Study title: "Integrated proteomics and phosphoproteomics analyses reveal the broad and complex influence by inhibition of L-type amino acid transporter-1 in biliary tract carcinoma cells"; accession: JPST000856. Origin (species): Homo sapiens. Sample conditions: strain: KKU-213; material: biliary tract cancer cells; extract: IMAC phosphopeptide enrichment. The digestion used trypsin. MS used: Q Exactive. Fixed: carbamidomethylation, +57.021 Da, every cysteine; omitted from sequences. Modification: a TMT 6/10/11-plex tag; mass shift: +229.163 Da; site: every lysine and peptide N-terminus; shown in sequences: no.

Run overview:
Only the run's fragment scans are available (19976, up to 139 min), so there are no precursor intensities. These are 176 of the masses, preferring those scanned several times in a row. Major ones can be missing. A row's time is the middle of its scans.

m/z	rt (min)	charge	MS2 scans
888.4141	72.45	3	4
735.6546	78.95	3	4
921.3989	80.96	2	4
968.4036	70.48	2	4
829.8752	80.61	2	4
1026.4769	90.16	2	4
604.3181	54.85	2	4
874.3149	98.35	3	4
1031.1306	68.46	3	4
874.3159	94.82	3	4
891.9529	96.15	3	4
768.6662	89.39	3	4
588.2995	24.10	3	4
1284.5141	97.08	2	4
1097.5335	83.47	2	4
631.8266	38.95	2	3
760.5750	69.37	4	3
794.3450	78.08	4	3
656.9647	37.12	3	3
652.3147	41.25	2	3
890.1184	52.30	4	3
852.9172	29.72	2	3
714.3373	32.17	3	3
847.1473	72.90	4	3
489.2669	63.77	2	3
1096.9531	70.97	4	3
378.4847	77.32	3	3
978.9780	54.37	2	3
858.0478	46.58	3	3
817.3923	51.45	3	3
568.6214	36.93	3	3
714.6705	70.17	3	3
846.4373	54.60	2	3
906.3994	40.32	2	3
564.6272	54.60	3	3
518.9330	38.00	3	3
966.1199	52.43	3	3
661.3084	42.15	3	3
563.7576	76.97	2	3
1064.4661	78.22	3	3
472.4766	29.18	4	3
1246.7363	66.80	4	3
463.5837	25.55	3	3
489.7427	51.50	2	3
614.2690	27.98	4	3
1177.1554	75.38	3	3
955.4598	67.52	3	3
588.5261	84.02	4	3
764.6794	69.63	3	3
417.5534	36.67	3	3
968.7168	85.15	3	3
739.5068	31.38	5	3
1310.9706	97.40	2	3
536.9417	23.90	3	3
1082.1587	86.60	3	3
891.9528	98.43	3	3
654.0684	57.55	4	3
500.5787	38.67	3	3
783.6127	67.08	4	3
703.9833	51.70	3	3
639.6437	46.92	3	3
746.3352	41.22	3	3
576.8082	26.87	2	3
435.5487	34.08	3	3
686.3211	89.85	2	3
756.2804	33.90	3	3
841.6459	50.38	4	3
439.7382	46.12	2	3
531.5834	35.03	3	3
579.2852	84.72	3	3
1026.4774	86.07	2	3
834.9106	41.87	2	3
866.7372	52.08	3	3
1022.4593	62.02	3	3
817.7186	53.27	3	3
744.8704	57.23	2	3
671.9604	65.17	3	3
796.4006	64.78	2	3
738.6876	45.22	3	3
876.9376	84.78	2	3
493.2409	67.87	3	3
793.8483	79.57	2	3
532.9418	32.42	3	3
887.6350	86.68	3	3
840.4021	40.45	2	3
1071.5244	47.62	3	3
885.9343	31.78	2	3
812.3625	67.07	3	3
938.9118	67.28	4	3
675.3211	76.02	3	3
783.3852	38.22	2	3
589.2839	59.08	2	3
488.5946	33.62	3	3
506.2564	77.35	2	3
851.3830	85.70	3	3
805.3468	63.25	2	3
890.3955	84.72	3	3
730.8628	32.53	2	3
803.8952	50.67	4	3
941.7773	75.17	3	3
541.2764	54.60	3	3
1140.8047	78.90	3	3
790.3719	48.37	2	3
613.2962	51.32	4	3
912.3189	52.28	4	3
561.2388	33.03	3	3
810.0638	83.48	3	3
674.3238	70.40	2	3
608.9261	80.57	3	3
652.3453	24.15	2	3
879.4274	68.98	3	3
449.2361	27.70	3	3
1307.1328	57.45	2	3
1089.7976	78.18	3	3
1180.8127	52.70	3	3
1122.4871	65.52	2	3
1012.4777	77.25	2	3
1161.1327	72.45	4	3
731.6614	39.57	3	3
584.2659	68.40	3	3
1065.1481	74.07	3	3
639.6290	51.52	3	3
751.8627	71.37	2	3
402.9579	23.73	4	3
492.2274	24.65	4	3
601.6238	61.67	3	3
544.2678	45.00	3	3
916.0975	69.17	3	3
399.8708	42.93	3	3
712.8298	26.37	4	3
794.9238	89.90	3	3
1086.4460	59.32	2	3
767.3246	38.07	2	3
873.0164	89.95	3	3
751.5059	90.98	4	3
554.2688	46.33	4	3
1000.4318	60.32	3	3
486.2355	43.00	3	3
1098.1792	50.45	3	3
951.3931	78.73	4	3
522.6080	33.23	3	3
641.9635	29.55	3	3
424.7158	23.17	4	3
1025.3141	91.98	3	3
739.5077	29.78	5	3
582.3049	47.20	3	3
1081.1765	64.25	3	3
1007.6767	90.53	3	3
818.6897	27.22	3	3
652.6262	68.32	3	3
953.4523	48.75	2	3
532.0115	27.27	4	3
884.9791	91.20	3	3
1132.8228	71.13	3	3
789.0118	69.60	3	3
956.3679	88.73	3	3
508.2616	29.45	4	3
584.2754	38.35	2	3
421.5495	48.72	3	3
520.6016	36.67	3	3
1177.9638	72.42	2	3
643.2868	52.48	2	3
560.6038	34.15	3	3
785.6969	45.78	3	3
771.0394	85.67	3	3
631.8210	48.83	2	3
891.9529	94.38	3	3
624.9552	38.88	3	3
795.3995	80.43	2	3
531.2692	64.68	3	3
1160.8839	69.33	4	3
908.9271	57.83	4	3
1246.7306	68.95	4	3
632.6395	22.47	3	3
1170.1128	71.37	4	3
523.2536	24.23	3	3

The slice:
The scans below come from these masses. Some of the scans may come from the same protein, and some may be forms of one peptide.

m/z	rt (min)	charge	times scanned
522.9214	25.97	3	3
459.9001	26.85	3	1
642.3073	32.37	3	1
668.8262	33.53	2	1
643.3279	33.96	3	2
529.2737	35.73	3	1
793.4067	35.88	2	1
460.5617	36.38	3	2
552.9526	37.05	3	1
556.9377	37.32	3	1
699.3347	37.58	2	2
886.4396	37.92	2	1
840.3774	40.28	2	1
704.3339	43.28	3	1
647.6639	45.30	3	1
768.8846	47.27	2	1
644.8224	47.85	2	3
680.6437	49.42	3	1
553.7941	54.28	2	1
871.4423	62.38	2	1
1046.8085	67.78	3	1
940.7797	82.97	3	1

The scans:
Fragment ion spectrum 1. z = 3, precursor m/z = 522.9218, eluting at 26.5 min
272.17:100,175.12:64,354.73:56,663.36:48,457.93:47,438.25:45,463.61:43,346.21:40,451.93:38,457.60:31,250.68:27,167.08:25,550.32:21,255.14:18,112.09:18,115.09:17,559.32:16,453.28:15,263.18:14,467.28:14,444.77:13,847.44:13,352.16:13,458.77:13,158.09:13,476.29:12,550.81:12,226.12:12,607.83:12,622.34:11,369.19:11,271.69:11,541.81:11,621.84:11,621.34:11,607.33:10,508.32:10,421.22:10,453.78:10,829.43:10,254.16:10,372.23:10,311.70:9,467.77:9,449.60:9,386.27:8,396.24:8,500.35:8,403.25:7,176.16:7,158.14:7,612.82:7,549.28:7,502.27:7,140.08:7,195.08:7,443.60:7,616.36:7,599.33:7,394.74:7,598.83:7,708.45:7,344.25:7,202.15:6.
Top candidate: RRPS[Phospho]PQPS[Phospho]PR
Assignment confidence: 99%
Lower-ranked matches: -
Peak identities:
y1: 175.12
y2: 272.17
b1: 386.27
b2²⁺: 271.69
y1-NH3: 158.09
y2-H2O: 254.16
y2-NH3: 255.14
y4-H3PO4: 438.25
y6-H3PO4: 663.36
b2-NH3²⁺: 263.18
b3-NH3²⁺: 311.70
b4-H3PO4: 708.45
b4-H3PO4²⁺: 354.73
b5-H3PO4²⁺: 403.25
b6-H3PO4²⁺: 467.28
immonium R-NH3: 112.09

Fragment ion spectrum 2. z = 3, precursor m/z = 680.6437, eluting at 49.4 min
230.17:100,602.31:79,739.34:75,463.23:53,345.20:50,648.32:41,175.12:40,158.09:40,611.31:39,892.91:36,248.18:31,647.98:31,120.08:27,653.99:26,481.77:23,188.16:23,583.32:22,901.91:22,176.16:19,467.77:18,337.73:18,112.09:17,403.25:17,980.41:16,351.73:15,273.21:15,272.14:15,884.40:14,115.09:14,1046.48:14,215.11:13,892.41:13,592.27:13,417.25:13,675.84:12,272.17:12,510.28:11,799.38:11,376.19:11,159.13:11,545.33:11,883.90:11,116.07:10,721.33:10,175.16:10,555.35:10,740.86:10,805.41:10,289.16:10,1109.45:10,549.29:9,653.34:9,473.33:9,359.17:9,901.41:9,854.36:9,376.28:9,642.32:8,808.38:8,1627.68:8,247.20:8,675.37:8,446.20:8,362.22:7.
Top candidate: DKMEGS[Phospho]DFESSGGR
Assignment confidence: 99%
Lower-ranked matches: -
Peak identities:
y1: 175.12
y3: 289.16
y4: 376.19
y5: 463.23
y6: 592.27
y7: 739.34
y8: 854.36
b1: 345.20
b2²⁺: 351.73
b3²⁺: 417.25
b4²⁺: 481.77
b5²⁺: 510.28
y1-NH3: 158.09
y2-NH3: 215.11
y3-NH3: 272.14
y4-NH3: 359.17
y5-NH3: 446.20
y7-H2O: 721.33
y10-H3PO4: 980.41
y11-H3PO4: 1109.45
y13-H3PO4²⁺: 799.38
b7-H3PO4²⁺: 602.31
b8-H3PO4²⁺: 675.84
parent-H3PO4³⁺: 647.98
int. KMEG: 675.37
immonium R-NH3: 112.09
immonium F: 120.08
tag ion: 230.17
parent-H3PO4³⁺ iso1: 648.32

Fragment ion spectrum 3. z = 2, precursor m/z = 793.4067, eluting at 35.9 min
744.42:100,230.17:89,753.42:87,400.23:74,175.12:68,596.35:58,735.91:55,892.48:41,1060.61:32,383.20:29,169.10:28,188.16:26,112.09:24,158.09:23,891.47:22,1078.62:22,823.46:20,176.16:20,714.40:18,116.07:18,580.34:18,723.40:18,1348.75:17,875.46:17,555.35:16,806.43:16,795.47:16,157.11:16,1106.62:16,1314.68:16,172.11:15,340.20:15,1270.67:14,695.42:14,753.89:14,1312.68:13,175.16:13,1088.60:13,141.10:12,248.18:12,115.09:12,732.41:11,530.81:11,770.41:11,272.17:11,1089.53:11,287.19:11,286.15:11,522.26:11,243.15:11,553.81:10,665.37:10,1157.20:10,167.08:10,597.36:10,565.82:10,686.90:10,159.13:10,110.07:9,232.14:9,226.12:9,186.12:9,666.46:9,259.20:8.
Top candidate: GGPRPES[Phospho]PVPAGR
Assignment confidence: 99%
Lower-ranked matches: -
Peak identities:
y1: 175.12
y2: 232.14
y4: 400.23
y6: 596.35
b1: 287.19
b4: 597.36
b6: 823.46
y1-H2O: 157.11
y1-NH3: 158.09
y3-NH3: 286.15
y4-NH3: 383.20
y7-H3PO4: 665.37
y9-H3PO4: 891.47
b4-NH3: 580.34
b6-NH3: 806.43
b7-H3PO4: 892.48
b9-H3PO4: 1088.60
a1: 259.20
a6: 795.47
parent-H3PO4²⁺: 744.42
int. PAG: 226.12
immonium R-NH3: 112.09
tag ion: 230.17

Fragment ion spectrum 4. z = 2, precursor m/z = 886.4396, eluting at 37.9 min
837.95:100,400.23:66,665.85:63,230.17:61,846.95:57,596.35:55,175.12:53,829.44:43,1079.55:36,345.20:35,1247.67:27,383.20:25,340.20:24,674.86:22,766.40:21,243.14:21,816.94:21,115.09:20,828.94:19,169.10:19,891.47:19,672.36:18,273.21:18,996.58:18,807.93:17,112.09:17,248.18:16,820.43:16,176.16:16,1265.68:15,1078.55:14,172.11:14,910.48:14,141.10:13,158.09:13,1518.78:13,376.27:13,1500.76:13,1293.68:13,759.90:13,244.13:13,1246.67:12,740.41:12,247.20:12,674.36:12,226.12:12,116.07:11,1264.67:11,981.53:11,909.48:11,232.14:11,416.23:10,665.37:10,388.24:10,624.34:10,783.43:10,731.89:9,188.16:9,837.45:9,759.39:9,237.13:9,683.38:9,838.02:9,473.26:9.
Compared with scan 3, this peptide measures about 186.07 Da heavier. Shared peaks include that scan's y1, y2, y4 and y6. Shifted by that mass: scan 3's b1 to 473.26 (b3 here), b4 to 783.43 (b6 here).
Top candidate: DAGGPRPES[Phospho]PVPAGR
Assignment confidence: 99%
Lower-ranked matches: -
Peak identities:
y1: 175.12
y2: 232.14
y4: 400.23
y6: 596.35
b1: 345.20
b2: 416.23
b3: 473.26
b6: 783.43
y1-NH3: 158.09
y4-NH3: 383.20
y7-H3PO4: 665.37
y9-H3PO4: 891.47
b6-NH3: 766.40
b9-H3PO4: 1078.55
a2: 388.24
parent-H3PO4²⁺: 837.45
int. PAG: 226.12
immonium R-NH3: 112.09
tag ion: 230.17

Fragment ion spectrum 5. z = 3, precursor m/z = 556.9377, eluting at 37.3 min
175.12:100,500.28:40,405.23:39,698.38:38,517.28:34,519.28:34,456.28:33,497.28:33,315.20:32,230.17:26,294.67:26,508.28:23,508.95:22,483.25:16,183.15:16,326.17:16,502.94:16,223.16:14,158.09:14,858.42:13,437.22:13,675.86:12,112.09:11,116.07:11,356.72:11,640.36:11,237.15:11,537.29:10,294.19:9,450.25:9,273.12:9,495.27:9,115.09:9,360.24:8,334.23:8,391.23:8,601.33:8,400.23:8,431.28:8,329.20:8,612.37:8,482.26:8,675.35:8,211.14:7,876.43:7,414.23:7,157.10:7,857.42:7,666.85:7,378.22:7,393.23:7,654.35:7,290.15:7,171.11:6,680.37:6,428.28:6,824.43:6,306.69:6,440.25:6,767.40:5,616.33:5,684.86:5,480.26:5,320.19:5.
Top candidate: SRPSM[Oxidation]S[Phospho]PTPLDR
Assignment confidence: 95%
Lower-ranked matches: -
Peak identities:
y1: 175.12
y2: 290.15
y4: 500.28
y5: 601.33
y6: 698.38
b2²⁺: 237.15
b4²⁺: 329.20
y1-NH3: 158.09
y2-NH3: 273.12
y4-NH3: 483.25
y6-H2O: 680.37
y7-H3PO4: 767.40
b2-NH3: 456.28
b4-NH3: 640.36
b4-H2O²⁺: 320.19
b6-H3PO4²⁺: 437.22
int. PLD: 326.17
immonium R-NH3: 112.09
tag ion: 230.17

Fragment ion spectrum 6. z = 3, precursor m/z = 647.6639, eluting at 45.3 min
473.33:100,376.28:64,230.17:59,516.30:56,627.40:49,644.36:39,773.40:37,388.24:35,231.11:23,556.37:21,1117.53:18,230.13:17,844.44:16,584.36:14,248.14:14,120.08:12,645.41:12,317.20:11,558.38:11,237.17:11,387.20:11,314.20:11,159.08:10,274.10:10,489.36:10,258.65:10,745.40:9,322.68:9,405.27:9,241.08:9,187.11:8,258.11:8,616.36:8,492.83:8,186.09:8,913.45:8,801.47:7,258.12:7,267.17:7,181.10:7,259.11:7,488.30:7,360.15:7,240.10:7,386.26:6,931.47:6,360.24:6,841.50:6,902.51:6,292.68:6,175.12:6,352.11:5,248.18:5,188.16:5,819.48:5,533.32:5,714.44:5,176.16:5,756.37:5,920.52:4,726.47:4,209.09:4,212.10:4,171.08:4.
Top candidate: SAQQEASADVAT[Phospho]PK
Assignment confidence: 99%
Lower-ranked matches: -
Peak identities:
y1: 376.28
y2: 473.33
y2²⁺: 237.17
b1: 317.20
b2: 388.24
b3: 516.30
b4: 644.36
b5: 773.40
b6: 844.44
b7: 931.47
b9: 1117.53
y3-H3PO4: 556.37
y4-H3PO4: 627.40
y4-H3PO4²⁺: 314.20
y5-H3PO4: 726.47
y6-H3PO4: 841.50
b5-NH3: 756.37
b7-H2O: 913.45
a2: 360.24
a3: 488.30
a4: 616.36
a5: 745.40
int. AS: 159.08
int. QE-H2O: 240.10
int. QE: 258.11
int. SAD: 274.10
tag ion: 230.17

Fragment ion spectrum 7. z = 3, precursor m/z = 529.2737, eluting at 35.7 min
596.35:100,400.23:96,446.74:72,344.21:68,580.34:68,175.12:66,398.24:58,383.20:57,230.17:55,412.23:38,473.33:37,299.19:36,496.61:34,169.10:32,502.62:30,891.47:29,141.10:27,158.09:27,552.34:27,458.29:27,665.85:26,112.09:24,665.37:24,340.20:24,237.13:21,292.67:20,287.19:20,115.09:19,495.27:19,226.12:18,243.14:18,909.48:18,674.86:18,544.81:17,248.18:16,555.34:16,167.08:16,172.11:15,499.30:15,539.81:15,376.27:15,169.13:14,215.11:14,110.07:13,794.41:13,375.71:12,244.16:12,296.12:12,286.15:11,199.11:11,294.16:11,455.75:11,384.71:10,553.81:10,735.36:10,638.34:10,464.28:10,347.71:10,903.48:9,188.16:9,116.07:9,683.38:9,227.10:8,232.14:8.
Same neutral mass as scan 3, at another charge and at about the same time. The peaks in common include scan 3's b1, y1, y2, y4 and y6.
Top candidate: GGPRPES[Phospho]PVPAGR
Assignment confidence: 99%
Lower-ranked matches: -
Peak identities:
y1: 175.12
y2: 232.14
y4: 400.23
y5: 499.30
y6: 596.35
b1: 287.19
b2: 344.21
b4²⁺: 299.19
b5²⁺: 347.71
b6²⁺: 412.23
y1-NH3: 158.09
y2-NH3: 215.11
y3-NH3: 286.15
y4-NH3: 383.20
y7-H3PO4: 665.37
y8-H3PO4: 794.41
y9-H3PO4: 891.47
b4-NH3: 580.34
b7-H3PO4²⁺: 446.74
b8-H3PO4²⁺: 495.27
b9-H3PO4²⁺: 544.81
parent-H3PO4³⁺: 496.61
int. PA-CO: 141.10
int. PA: 169.10
int. PE-CO: 199.11
int. PAG: 226.12
int. PE: 227.10
immonium R-NH3: 112.09
tag ion: 230.17

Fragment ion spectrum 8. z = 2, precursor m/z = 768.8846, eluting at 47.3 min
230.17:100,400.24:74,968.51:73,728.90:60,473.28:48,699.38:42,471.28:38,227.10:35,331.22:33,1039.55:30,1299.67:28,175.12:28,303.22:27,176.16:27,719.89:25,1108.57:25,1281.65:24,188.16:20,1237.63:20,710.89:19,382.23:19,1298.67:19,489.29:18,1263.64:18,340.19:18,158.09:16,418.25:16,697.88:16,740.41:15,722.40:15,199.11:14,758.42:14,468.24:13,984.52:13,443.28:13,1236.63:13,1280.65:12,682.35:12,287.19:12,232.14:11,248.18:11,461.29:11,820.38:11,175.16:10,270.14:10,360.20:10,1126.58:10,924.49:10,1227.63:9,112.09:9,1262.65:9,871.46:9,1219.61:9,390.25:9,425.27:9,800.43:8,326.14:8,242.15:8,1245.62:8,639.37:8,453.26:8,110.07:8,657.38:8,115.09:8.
Top candidate: TS[Phospho]APATPEIQGR
Assignment confidence: 98%
Lower-ranked matches: -
Peak identities:
y1: 175.12
y2: 232.14
y3: 360.20
y4: 473.28
y6: 699.38
y7: 800.43
y8: 871.46
y9: 968.51
y10: 1039.55
b1: 331.22
y1-NH3: 158.09
y6-NH3: 682.35
y11-H3PO4: 1108.57
b2-H3PO4: 400.24
b3-H3PO4: 471.28
b5-H3PO4: 639.37
b6-H3PO4: 740.41
b6-H2O: 820.38
a1: 303.22
parent-H3PO4²⁺: 719.89
int. TP: 199.11
int. PE: 227.10
int. IQ: 242.15
int. PAT: 270.14
int. PEI: 340.19
int. PEIQ: 468.24
immonium R-NH3: 112.09
tag ion: 230.17

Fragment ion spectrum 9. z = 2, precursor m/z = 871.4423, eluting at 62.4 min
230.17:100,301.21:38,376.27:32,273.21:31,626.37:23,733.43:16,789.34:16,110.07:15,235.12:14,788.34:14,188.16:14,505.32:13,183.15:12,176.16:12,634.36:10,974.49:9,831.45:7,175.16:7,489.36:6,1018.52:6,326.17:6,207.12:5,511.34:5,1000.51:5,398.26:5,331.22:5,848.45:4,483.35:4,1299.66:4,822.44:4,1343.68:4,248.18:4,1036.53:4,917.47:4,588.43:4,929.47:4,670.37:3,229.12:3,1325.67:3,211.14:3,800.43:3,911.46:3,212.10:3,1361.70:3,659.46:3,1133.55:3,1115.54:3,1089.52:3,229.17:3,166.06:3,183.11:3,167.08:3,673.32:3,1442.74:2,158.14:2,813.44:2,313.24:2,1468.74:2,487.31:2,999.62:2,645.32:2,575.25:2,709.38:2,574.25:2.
Top candidate: APIDTS[Phospho]DVEEK
Assignment confidence: 70%
Lower-ranked matches: APIDT[Phospho]SDVEEK [20%]
The peaks do not settle the modification site.
Peak identities, taking the likeliest candidate:
y1: 376.27
y2: 505.32
y3: 634.36
y4: 733.43
y5: 848.45
b1: 301.21
b2: 398.26
b3: 511.34
b4: 626.37
y2-H2O: 487.31
y6-H3PO4: 917.47
y7-H3PO4: 1018.52
y8-H3PO4: 1133.55
y10-H3PO4: 1343.68
b7-H3PO4: 911.46
a1: 273.21
a3: 483.35
parent-H3PO4²⁺: 822.44
int. PID: 326.17
tag ion: 230.17

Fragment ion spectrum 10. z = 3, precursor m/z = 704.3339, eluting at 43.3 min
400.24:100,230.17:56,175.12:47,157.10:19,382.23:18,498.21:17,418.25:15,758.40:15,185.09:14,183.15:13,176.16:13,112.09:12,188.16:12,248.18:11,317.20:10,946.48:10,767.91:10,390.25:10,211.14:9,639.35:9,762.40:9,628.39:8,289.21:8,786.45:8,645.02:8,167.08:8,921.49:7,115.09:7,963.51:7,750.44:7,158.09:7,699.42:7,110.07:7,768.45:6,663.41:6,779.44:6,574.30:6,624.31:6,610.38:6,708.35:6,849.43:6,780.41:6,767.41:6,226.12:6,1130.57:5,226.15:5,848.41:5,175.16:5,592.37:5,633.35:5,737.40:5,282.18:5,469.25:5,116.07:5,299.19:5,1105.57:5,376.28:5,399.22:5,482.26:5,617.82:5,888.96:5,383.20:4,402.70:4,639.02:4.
Top candidate: ST[Phospho]PLASPSPS[Phospho]PGRSPQR
Assignment confidence: 75%
Lower-ranked matches: ST[Phospho]PLASPSPSPGRS[Phospho]PQR [10%]
The peaks do not settle the modification site.
Peak identities, taking the likeliest candidate:
y1: 175.12
y7²⁺: 399.22
b1: 317.20
b2: 498.21
b4: 708.35
y1-NH3: 158.09
y3-NH3: 383.20
y4-H2O: 469.25
y7-NH3: 780.41
y9-H3PO4: 963.51
y9-H3PO4²⁺: 482.26
y11-H3PO4²⁺: 574.30
y12-H3PO4²⁺: 617.82
y15-H3PO4²⁺: 758.40
b2-H3PO4: 400.24
b4-H3PO4: 610.38
b6-H3PO4: 768.45
b6-H2O: 848.41
a1: 289.21
int. SP-CO: 157.10
int. SP-H2O: 167.08
int. PL-CO: 183.15
int. SP: 185.09
int. PL: 211.14
int. PQ: 226.12
int. PLA: 282.18
immonium R-NH3: 112.09
tag ion: 230.17

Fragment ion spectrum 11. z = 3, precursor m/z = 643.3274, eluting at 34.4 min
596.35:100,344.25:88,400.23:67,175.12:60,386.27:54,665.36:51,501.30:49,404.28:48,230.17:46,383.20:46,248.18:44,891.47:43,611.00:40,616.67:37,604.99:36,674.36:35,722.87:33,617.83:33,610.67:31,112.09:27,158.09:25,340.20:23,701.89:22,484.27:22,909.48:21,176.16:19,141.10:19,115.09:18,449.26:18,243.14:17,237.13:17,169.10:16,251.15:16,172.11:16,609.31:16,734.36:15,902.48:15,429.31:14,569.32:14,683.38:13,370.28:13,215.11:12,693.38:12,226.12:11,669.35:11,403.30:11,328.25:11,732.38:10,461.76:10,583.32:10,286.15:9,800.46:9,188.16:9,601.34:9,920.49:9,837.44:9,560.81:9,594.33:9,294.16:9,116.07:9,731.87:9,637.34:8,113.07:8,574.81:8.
Compared with scan 4, this peptide measures about 156.10 Da heavier. Recurring here: scan 4's y1, y4 and y6. Moved by the same mass: scan 4's b1 to 501.30 (b2 here).
Top candidate: RDAGGPRPES[Phospho]PVPAGR
Assignment confidence: 99%
Lower-ranked matches: -
Peak identities:
y1: 175.12
y4: 400.23
y6: 596.35
b1: 386.27
b2: 501.30
b2²⁺: 251.15
b9²⁺: 583.32
y1-NH3: 158.09
y2-NH3: 215.11
y3-NH3: 286.15
y4-NH3: 383.20
y9-H3PO4: 891.47
y14-H3PO4²⁺: 665.36
y15-H3PO4²⁺: 722.87
b2-NH3: 484.27
b5-NH3: 669.35
b7-NH3²⁺: 461.76
b9-NH3²⁺: 574.81
b10-H3PO4²⁺: 617.83
parent-H3PO4³⁺: 610.67
int. PA-CO: 141.10
int. PA: 169.10
int. PAG: 226.12
immonium R-NH3: 112.09
tag ion: 230.17
parent-H3PO4³⁺ iso1: 611.00

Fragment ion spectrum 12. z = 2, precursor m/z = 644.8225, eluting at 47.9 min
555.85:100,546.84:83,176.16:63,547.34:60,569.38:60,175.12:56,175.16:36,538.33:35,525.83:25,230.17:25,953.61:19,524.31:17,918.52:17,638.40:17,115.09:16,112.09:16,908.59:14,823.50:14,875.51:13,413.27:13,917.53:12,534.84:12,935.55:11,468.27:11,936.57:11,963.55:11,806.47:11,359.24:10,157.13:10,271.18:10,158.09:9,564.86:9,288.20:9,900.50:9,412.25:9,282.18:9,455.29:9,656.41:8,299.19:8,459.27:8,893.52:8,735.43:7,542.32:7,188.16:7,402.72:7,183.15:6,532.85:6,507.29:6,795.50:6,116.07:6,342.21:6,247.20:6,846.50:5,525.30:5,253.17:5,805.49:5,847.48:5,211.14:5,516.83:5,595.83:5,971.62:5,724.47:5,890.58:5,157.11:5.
Top candidate: S[Phospho]RS[Phospho]PLAIR
Assignment confidence: 99%
Lower-ranked matches: -
Peak identities:
y1: 175.12
y2: 288.20
y3: 359.24
y5: 569.38
y1-H2O: 157.11
y1-NH3: 158.09
y2-NH3: 271.18
y3-NH3: 342.21
y6-H3PO4: 638.40
b2-H3PO4: 455.29
parent-H3PO4²⁺: 595.83
immonium R-NH3: 112.09
tag ion: 230.17

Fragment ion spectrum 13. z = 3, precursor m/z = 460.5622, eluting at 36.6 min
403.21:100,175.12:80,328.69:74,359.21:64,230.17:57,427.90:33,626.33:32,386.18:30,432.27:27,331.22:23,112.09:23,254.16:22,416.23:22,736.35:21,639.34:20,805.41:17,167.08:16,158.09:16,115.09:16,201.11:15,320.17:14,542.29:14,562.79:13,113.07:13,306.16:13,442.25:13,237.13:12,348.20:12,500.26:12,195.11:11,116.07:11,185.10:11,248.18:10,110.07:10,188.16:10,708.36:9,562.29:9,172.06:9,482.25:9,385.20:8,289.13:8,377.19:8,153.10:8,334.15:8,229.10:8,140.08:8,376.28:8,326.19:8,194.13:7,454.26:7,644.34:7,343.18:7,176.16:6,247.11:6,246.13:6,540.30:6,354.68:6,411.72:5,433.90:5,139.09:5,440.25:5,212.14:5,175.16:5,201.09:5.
Top candidate: ETPS[Phospho]PRPMR
Assignment confidence: 95%
Lower-ranked matches: -
Peak identities:
y1: 175.12
y2: 306.16
y3: 403.21
y5²⁺: 328.69
b1: 359.21
y1-NH3: 158.09
y2-NH3: 289.13
y3-H2O: 385.20
y3-NH3: 386.18
y4-NH3: 542.29
y5-NH3: 639.34
y5-NH3²⁺: 320.17
y7-H3PO4²⁺: 411.72
b2-H2O: 442.25
b4-H3PO4: 626.33
b6-H3PO4²⁺: 440.25
a1: 331.22
a2: 432.27
parent-H3PO4³⁺: 427.90
int. PM-CO: 201.11
int. PM: 229.10
int. PR: 254.16
int. PRPM: 482.25
immonium R-NH3: 112.09
tag ion: 230.17

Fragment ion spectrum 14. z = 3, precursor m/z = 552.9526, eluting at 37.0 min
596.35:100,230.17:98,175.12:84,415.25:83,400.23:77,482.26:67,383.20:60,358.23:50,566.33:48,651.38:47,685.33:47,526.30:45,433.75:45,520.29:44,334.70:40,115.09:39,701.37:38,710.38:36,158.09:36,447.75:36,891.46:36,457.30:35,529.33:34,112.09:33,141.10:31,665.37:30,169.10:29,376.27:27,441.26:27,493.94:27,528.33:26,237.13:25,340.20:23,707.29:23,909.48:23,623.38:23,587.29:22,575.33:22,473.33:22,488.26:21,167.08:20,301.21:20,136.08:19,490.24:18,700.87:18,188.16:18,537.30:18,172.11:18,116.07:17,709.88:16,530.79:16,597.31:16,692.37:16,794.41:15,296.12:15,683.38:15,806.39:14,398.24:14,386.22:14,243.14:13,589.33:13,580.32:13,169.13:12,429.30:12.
Against scan 7, the neutral mass is about 71.04 Da heavier. The peaks in common include scan 7's y1, y4 and y6. Moved by the same mass, divided by the ion's charge: that scan's b1 to 358.23 (b2 here), b2 to 415.25 (b3 here), b4²⁺ to 334.70 (b5²⁺ here), b6²⁺ to 447.75 (b7²⁺ here).
Top candidate: AGGPRPES[Phospho]PVPAGR
Assignment confidence: 99%
Lower-ranked matches: -
Peak identities:
y1: 175.12
y4: 400.23
y6: 596.35
b1: 301.21
b2: 358.23
b3: 415.25
b5²⁺: 334.70
b7²⁺: 447.75
y1-NH3: 158.09
y4-NH3: 383.20
y7-H3PO4: 665.37
y8-H3PO4: 794.41
y9-H3PO4: 891.46
b5-NH3: 651.38
b8-H3PO4²⁺: 482.26
b9-H3PO4²⁺: 530.79
b10-H3PO4²⁺: 580.32
parent-H3PO4³⁺: 520.29
int. PA-CO: 141.10
int. PA: 169.10
immonium R-NH3: 112.09
tag ion: 230.17

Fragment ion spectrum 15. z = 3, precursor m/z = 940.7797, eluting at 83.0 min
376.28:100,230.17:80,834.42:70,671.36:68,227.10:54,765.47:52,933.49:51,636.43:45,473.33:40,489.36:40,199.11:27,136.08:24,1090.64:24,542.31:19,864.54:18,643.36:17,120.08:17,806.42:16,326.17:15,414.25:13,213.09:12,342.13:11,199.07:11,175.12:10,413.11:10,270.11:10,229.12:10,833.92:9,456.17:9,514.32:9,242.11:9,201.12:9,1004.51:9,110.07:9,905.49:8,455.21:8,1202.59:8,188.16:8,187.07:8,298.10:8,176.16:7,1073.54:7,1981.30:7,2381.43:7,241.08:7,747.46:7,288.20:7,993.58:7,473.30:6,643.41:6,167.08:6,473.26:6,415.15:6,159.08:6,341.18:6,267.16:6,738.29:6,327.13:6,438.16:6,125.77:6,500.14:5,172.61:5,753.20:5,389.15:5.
Top candidate: PSQEYVAS[Phospho]EGEEDPEVEFLK
Assignment confidence: 99%
Lower-ranked matches: -
Peak identities:
y1: 376.28
y2: 489.36
y3: 636.43
y4: 765.47
y5: 864.54
y6: 993.58
y7: 1090.64
b2: 414.25
b3: 542.31
b4: 671.36
b5: 834.42
b6: 933.49
y4-H2O: 747.46
b8-H3PO4: 1073.54
b9-H3PO4: 1202.59
a3: 514.32
a4: 643.36
a5: 806.42
a6: 905.49
int. EG-CO: 159.08
int. EG: 187.07
int. PE-CO: 199.11
int. EV-CO: 201.12
int. DP: 213.09
int. PE: 227.10
int. EV: 229.12
int. PEV: 326.17
int. EDP: 342.13
int. PEVE: 455.21
immonium F: 120.08
immonium Y: 136.08
tag ion: 230.17

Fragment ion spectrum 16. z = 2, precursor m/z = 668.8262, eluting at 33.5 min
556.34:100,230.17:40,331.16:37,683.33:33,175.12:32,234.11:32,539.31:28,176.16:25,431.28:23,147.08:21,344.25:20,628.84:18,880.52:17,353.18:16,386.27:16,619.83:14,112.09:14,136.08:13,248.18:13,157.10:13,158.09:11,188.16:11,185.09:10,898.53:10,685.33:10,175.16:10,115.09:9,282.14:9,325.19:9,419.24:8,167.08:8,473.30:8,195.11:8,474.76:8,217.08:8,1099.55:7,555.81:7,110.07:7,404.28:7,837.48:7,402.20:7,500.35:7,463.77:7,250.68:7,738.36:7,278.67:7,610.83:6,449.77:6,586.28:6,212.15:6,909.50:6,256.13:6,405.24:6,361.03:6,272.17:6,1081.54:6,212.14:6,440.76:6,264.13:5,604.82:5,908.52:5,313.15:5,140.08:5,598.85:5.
Top candidate: SRT[Phospho]PPSAPSQ
Assignment confidence: 95%
Lower-ranked matches: -
Peak identities:
y1: 147.08
y2: 234.11
y3: 331.16
y4: 402.20
y6: 586.28
y7: 683.33
b2: 473.30
y2-NH3: 217.08
y3-H2O: 313.15
b3-H3PO4: 556.34
b6-H3PO4: 837.48
b6-H3PO4²⁺: 419.24
b7-H3PO4: 908.52
parent-H3PO4²⁺: 619.83
int. PSA: 256.13
int. PPS-H2O: 264.13
int. PPS: 282.14
int. PPSA: 353.18
immonium R-NH3: 112.09
tag ion: 230.17

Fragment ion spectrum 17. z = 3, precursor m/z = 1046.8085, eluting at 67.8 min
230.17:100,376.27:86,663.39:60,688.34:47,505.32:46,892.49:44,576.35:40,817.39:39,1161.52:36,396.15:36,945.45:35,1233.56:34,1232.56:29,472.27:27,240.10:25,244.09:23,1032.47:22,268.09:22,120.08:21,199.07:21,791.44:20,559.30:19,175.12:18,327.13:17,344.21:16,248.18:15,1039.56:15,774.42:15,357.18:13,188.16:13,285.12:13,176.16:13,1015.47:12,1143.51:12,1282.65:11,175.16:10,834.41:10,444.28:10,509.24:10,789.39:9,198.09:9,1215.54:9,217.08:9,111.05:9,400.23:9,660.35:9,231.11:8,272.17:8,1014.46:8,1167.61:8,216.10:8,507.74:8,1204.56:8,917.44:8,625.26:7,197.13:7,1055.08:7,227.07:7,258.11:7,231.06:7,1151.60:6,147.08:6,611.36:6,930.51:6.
Top candidate: NQSEEQSEASS[Phospho]EQLDQFTQSAEK
Assignment confidence: 60%
Lower-ranked matches: NQSEEQSEAS[Phospho]SEQLDQFTQSAEK [40%]
The peaks do not settle the modification site.
Peak identities, taking the likeliest candidate:
y1: 376.27
y2: 505.32
y3: 576.35
y4: 663.39
y5: 791.44
y6: 892.49
y7: 1039.56
y8: 1167.61
y9: 1282.65
b1: 344.21
b2: 472.27
b3: 559.30
b4: 688.34
b5: 817.39
b6: 945.45
b7: 1032.47
b8: 1161.52
b9: 1232.56
y5-NH3: 774.42
b7-H2O: 1014.46
b8-H2O: 1143.51
a2: 444.28
a4: 660.35
a5: 789.39
a6: 917.44
a9: 1204.56
int. QS-H2O: 198.09
int. SE-H2O: 199.07
int. QS: 216.10
int. SE: 217.08
int. EQ-H2O: 240.10
int. DQ: 244.09
int. EQ: 258.11
int. QLD: 357.18
immonium F: 120.08
tag ion: 230.17
b9 iso1: 1233.56

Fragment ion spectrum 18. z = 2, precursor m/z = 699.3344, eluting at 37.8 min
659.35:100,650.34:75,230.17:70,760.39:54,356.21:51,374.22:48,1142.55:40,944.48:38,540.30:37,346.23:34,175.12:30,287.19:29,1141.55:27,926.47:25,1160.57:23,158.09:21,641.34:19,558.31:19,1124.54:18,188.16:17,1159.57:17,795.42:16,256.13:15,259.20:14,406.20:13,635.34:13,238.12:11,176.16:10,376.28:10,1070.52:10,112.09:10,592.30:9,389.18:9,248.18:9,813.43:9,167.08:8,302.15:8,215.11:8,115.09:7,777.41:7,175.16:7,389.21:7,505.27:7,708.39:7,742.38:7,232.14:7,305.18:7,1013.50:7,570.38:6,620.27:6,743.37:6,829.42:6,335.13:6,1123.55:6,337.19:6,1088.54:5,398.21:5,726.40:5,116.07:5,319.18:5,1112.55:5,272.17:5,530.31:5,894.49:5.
Top candidate: GS[Phospho]PSPASVSSGR
Assignment confidence: 55%
Lower-ranked matches: GSPS[Phospho]PASVSSGR [40%]
The peaks do not settle the modification site.
Peak identities, taking the likeliest candidate:
y1: 175.12
y2: 232.14
y3: 319.18
y4: 406.20
y5: 505.27
y6: 592.30
y8: 760.39
y10: 944.48
b1: 287.19
y1-NH3: 158.09
y2-NH3: 215.11
y3-NH3: 302.15
y4-NH3: 389.18
y8-H2O: 742.38
y8-NH3: 743.37
y9-H2O: 829.42
y10-H2O: 926.47
y11-H3PO4: 1013.50
b2-H3PO4: 356.21
b4-H3PO4: 540.30
b4-H2O: 620.27
b6-H3PO4: 708.39
b7-H3PO4: 795.42
b8-H3PO4: 894.49
a1: 259.20
parent-H3PO4²⁺: 650.34
int. SPA-H2O: 238.12
int. SPA: 256.13
immonium R-NH3: 112.09
tag ion: 230.17

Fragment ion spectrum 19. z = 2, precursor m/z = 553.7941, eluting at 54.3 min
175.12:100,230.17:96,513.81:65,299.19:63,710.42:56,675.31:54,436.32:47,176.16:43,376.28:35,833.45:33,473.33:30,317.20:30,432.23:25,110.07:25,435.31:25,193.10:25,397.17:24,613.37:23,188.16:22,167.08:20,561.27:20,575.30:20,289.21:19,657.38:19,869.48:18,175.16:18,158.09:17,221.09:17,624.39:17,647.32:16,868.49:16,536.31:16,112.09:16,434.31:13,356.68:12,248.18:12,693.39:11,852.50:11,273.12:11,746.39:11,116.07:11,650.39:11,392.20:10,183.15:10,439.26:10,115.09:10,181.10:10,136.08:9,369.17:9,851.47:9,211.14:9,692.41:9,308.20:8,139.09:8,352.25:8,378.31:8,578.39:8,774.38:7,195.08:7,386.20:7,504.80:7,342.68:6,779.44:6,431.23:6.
Top candidate: S[Phospho]PPLLDR
Assignment confidence: 95%
Lower-ranked matches: -
Peak identities:
y1: 175.12
y5: 613.37
y6: 710.42
b1: 397.17
y1-NH3: 158.09
y2-NH3: 273.12
y3-NH3: 386.20
y6-H2O: 692.41
y6-NH3: 693.39
a1: 369.17
parent-H3PO4²⁺: 504.80
int. PPL: 308.20
int. PLLD: 439.26
int. PPLLD: 536.31
immonium R-NH3: 112.09
tag ion: 230.17

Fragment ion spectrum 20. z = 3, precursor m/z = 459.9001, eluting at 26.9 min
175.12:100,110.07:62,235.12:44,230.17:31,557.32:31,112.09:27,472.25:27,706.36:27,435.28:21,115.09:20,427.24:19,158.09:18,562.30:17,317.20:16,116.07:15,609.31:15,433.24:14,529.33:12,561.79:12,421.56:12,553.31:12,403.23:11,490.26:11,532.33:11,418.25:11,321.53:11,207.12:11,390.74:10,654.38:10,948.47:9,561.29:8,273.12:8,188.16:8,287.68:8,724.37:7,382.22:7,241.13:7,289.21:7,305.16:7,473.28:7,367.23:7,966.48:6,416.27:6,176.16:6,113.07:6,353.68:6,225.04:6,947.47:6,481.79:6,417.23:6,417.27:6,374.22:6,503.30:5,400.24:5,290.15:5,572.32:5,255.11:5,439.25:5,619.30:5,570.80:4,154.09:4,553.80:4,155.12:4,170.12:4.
Top candidate: STRPHS[Phospho]LDR
Assignment confidence: 99%
Lower-ranked matches: -
Peak identities:
y1: 175.12
y2: 290.15
y3: 403.23
b1: 317.20
b2: 418.25
b3²⁺: 287.68
y1-NH3: 158.09
y2-NH3: 273.12
y4-H3PO4: 472.25
y5-H3PO4: 609.31
y5-H3PO4²⁺: 305.16
y6-H3PO4: 706.36
y6-H3PO4²⁺: 353.68
b2-H2O: 400.24
b3-NH3: 557.32
b4-NH3: 654.38
b6-H3PO4²⁺: 439.25
a1: 289.21
parent-H3PO4³⁺: 427.24
int. PH-CO: 207.12
int. PH: 235.12
immonium H: 110.07
immonium R-NH3: 112.09
tag ion: 230.17

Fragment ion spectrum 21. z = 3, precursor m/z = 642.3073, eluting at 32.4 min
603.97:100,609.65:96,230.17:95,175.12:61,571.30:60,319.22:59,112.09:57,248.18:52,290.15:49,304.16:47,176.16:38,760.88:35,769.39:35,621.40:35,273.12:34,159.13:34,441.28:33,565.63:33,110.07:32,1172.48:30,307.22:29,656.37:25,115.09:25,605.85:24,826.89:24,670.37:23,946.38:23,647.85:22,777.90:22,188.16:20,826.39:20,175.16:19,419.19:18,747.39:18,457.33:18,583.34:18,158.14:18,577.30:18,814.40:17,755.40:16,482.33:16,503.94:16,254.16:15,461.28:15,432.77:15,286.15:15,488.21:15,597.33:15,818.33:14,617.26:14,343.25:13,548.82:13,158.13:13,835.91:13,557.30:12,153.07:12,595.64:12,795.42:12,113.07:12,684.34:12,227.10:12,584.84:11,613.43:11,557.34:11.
Top candidate: LRRPEGASNES[Phospho]ERD
Assignment confidence: 99%
Lower-ranked matches: -
Peak identities:
y2: 290.15
y3: 419.19
b1: 343.25
b5²⁺: 441.28
b8²⁺: 548.82
b9²⁺: 605.85
b10²⁺: 670.37
y2-NH3: 273.12
y4-H3PO4: 488.21
y5-H3PO4: 617.26
y7-H3PO4: 818.33
y9-H3PO4: 946.38
y11-H3PO4: 1172.48
b2-NH3: 482.33
b5-NH3²⁺: 432.77
b6-NH3²⁺: 461.28
b9-NH3²⁺: 597.33
b12-H3PO4²⁺: 769.39
parent-H3PO4³⁺: 609.65
immonium R-NH3: 112.09
tag ion: 230.17

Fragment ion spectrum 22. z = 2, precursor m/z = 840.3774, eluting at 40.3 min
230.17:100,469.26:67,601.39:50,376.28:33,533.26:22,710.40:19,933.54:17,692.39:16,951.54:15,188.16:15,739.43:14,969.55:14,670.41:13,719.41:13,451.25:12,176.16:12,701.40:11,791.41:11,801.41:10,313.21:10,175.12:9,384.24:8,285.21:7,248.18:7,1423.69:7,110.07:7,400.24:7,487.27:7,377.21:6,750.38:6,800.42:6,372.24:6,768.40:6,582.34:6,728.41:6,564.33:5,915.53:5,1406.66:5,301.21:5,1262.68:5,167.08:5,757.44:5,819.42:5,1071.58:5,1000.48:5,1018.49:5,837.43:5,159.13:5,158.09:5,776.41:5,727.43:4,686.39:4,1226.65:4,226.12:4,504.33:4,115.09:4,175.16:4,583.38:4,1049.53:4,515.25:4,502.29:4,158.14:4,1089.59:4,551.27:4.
Top candidate: M[Oxidation]SS[Phospho]PPSS[Phospho]PQK
Assignment confidence: 80%
Lower-ranked matches: M[Oxidation]S[Phospho]SPPSS[Phospho]PQK [20%]
The peaks do not settle the modification site.
Peak identities, taking the likeliest candidate:
y1: 376.28
y2: 504.33
y3: 601.39
y7: 1049.53
b1: 377.21
y3-H2O: 583.38
y4-H3PO4: 670.41
y5-H3PO4: 757.44
y7-H3PO4: 951.54
b2-CH4SO: 400.24
b3-H3PO4: 533.26
tag ion: 230.17

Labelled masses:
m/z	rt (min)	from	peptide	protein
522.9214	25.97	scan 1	RRPS[Phospho]PQPS[Phospho]PR	SRRM2
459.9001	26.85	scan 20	STRPHS[Phospho]LDR	INAVA
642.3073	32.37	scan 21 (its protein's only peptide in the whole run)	LRRPEGASNES[Phospho]ERD	PEX14 (rests on one peptide)
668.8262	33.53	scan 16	SRT[Phospho]PPSAPSQ	SRRM2
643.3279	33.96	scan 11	RDAGGPRPES[Phospho]PVPAGR	PTDSS2
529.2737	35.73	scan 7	GGPRPES[Phospho]PVPAGR	PTDSS2
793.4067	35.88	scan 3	GGPRPES[Phospho]PVPAGR	PTDSS2
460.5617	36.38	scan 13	ETPS[Phospho]PRPMR	SRRM2
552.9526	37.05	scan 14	AGGPRPES[Phospho]PVPAGR	PTDSS2
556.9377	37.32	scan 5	SRPSM[Oxidation]S[Phospho]PTPLDR	SRRM2
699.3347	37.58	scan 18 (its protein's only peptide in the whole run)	GS[Phospho]PSPASVSSGR (site uncertain)	ARAF (rests on one peptide)
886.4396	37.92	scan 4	DAGGPRPES[Phospho]PVPAGR	PTDSS2
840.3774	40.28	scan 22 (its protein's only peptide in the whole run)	M[Oxidation]SS[Phospho]PPSS[Phospho]PQK (site uncertain)	FNDC3A (rests on one peptide)
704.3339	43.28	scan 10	ST[Phospho]PLASPSPS[Phospho]PGRSPQR (site uncertain)	AHCTF1
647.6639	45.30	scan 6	SAQQEASADVAT[Phospho]PK	AHCTF1
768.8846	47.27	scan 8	TS[Phospho]APATPEIQGR	INAVA
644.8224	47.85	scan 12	S[Phospho]RS[Phospho]PLAIR	SRRM2
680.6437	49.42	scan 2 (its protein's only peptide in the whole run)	DKMEGS[Phospho]DFESSGGR	ING5 (rests on one peptide)
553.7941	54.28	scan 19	S[Phospho]PPLLDR	SRRM2
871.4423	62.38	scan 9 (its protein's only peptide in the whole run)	APIDTS[Phospho]DVEEK (site uncertain)	EXOSC9 (rests on one peptide)
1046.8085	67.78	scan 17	NQSEEQSEASS[Phospho]EQLDQFTQSAEK (site uncertain)	FAM169A
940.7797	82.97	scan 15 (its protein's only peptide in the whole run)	PSQEYVAS[Phospho]EGEEDPEVEFLK	CIR1 (rests on one peptide)

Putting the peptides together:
- Scans 1, 5, 12, 13, 16 and 19: 6 peptides of Serine/arginine repetitive matrix protein 2 (SRRM2, Q9UQ35). These scans cover residues 2044-2051, 2118-2129, 2398-2404, 2407-2416, 2699-2708 and 2737-2745 of its 2752 residues.
- Scans 3, 4, 7, 11 and 14: 4 peptides of Phosphatidylserine synthase 2 (PTDSS2, Q9BVG9). These scans cover residues 7-22 of its 487 residues.
- Scans 6 and 10: 2 peptides of Protein ELYS (AHCTF1, Q8WYP5). These scans cover residues 1209-1225 and 1753-1766 of its 2266 residues.
- Scans 8 and 20: 2 peptides of Innate immunity activator protein (INAVA, Q3KP66). These scans cover residues 386-397 and 600-608 of its 663 residues.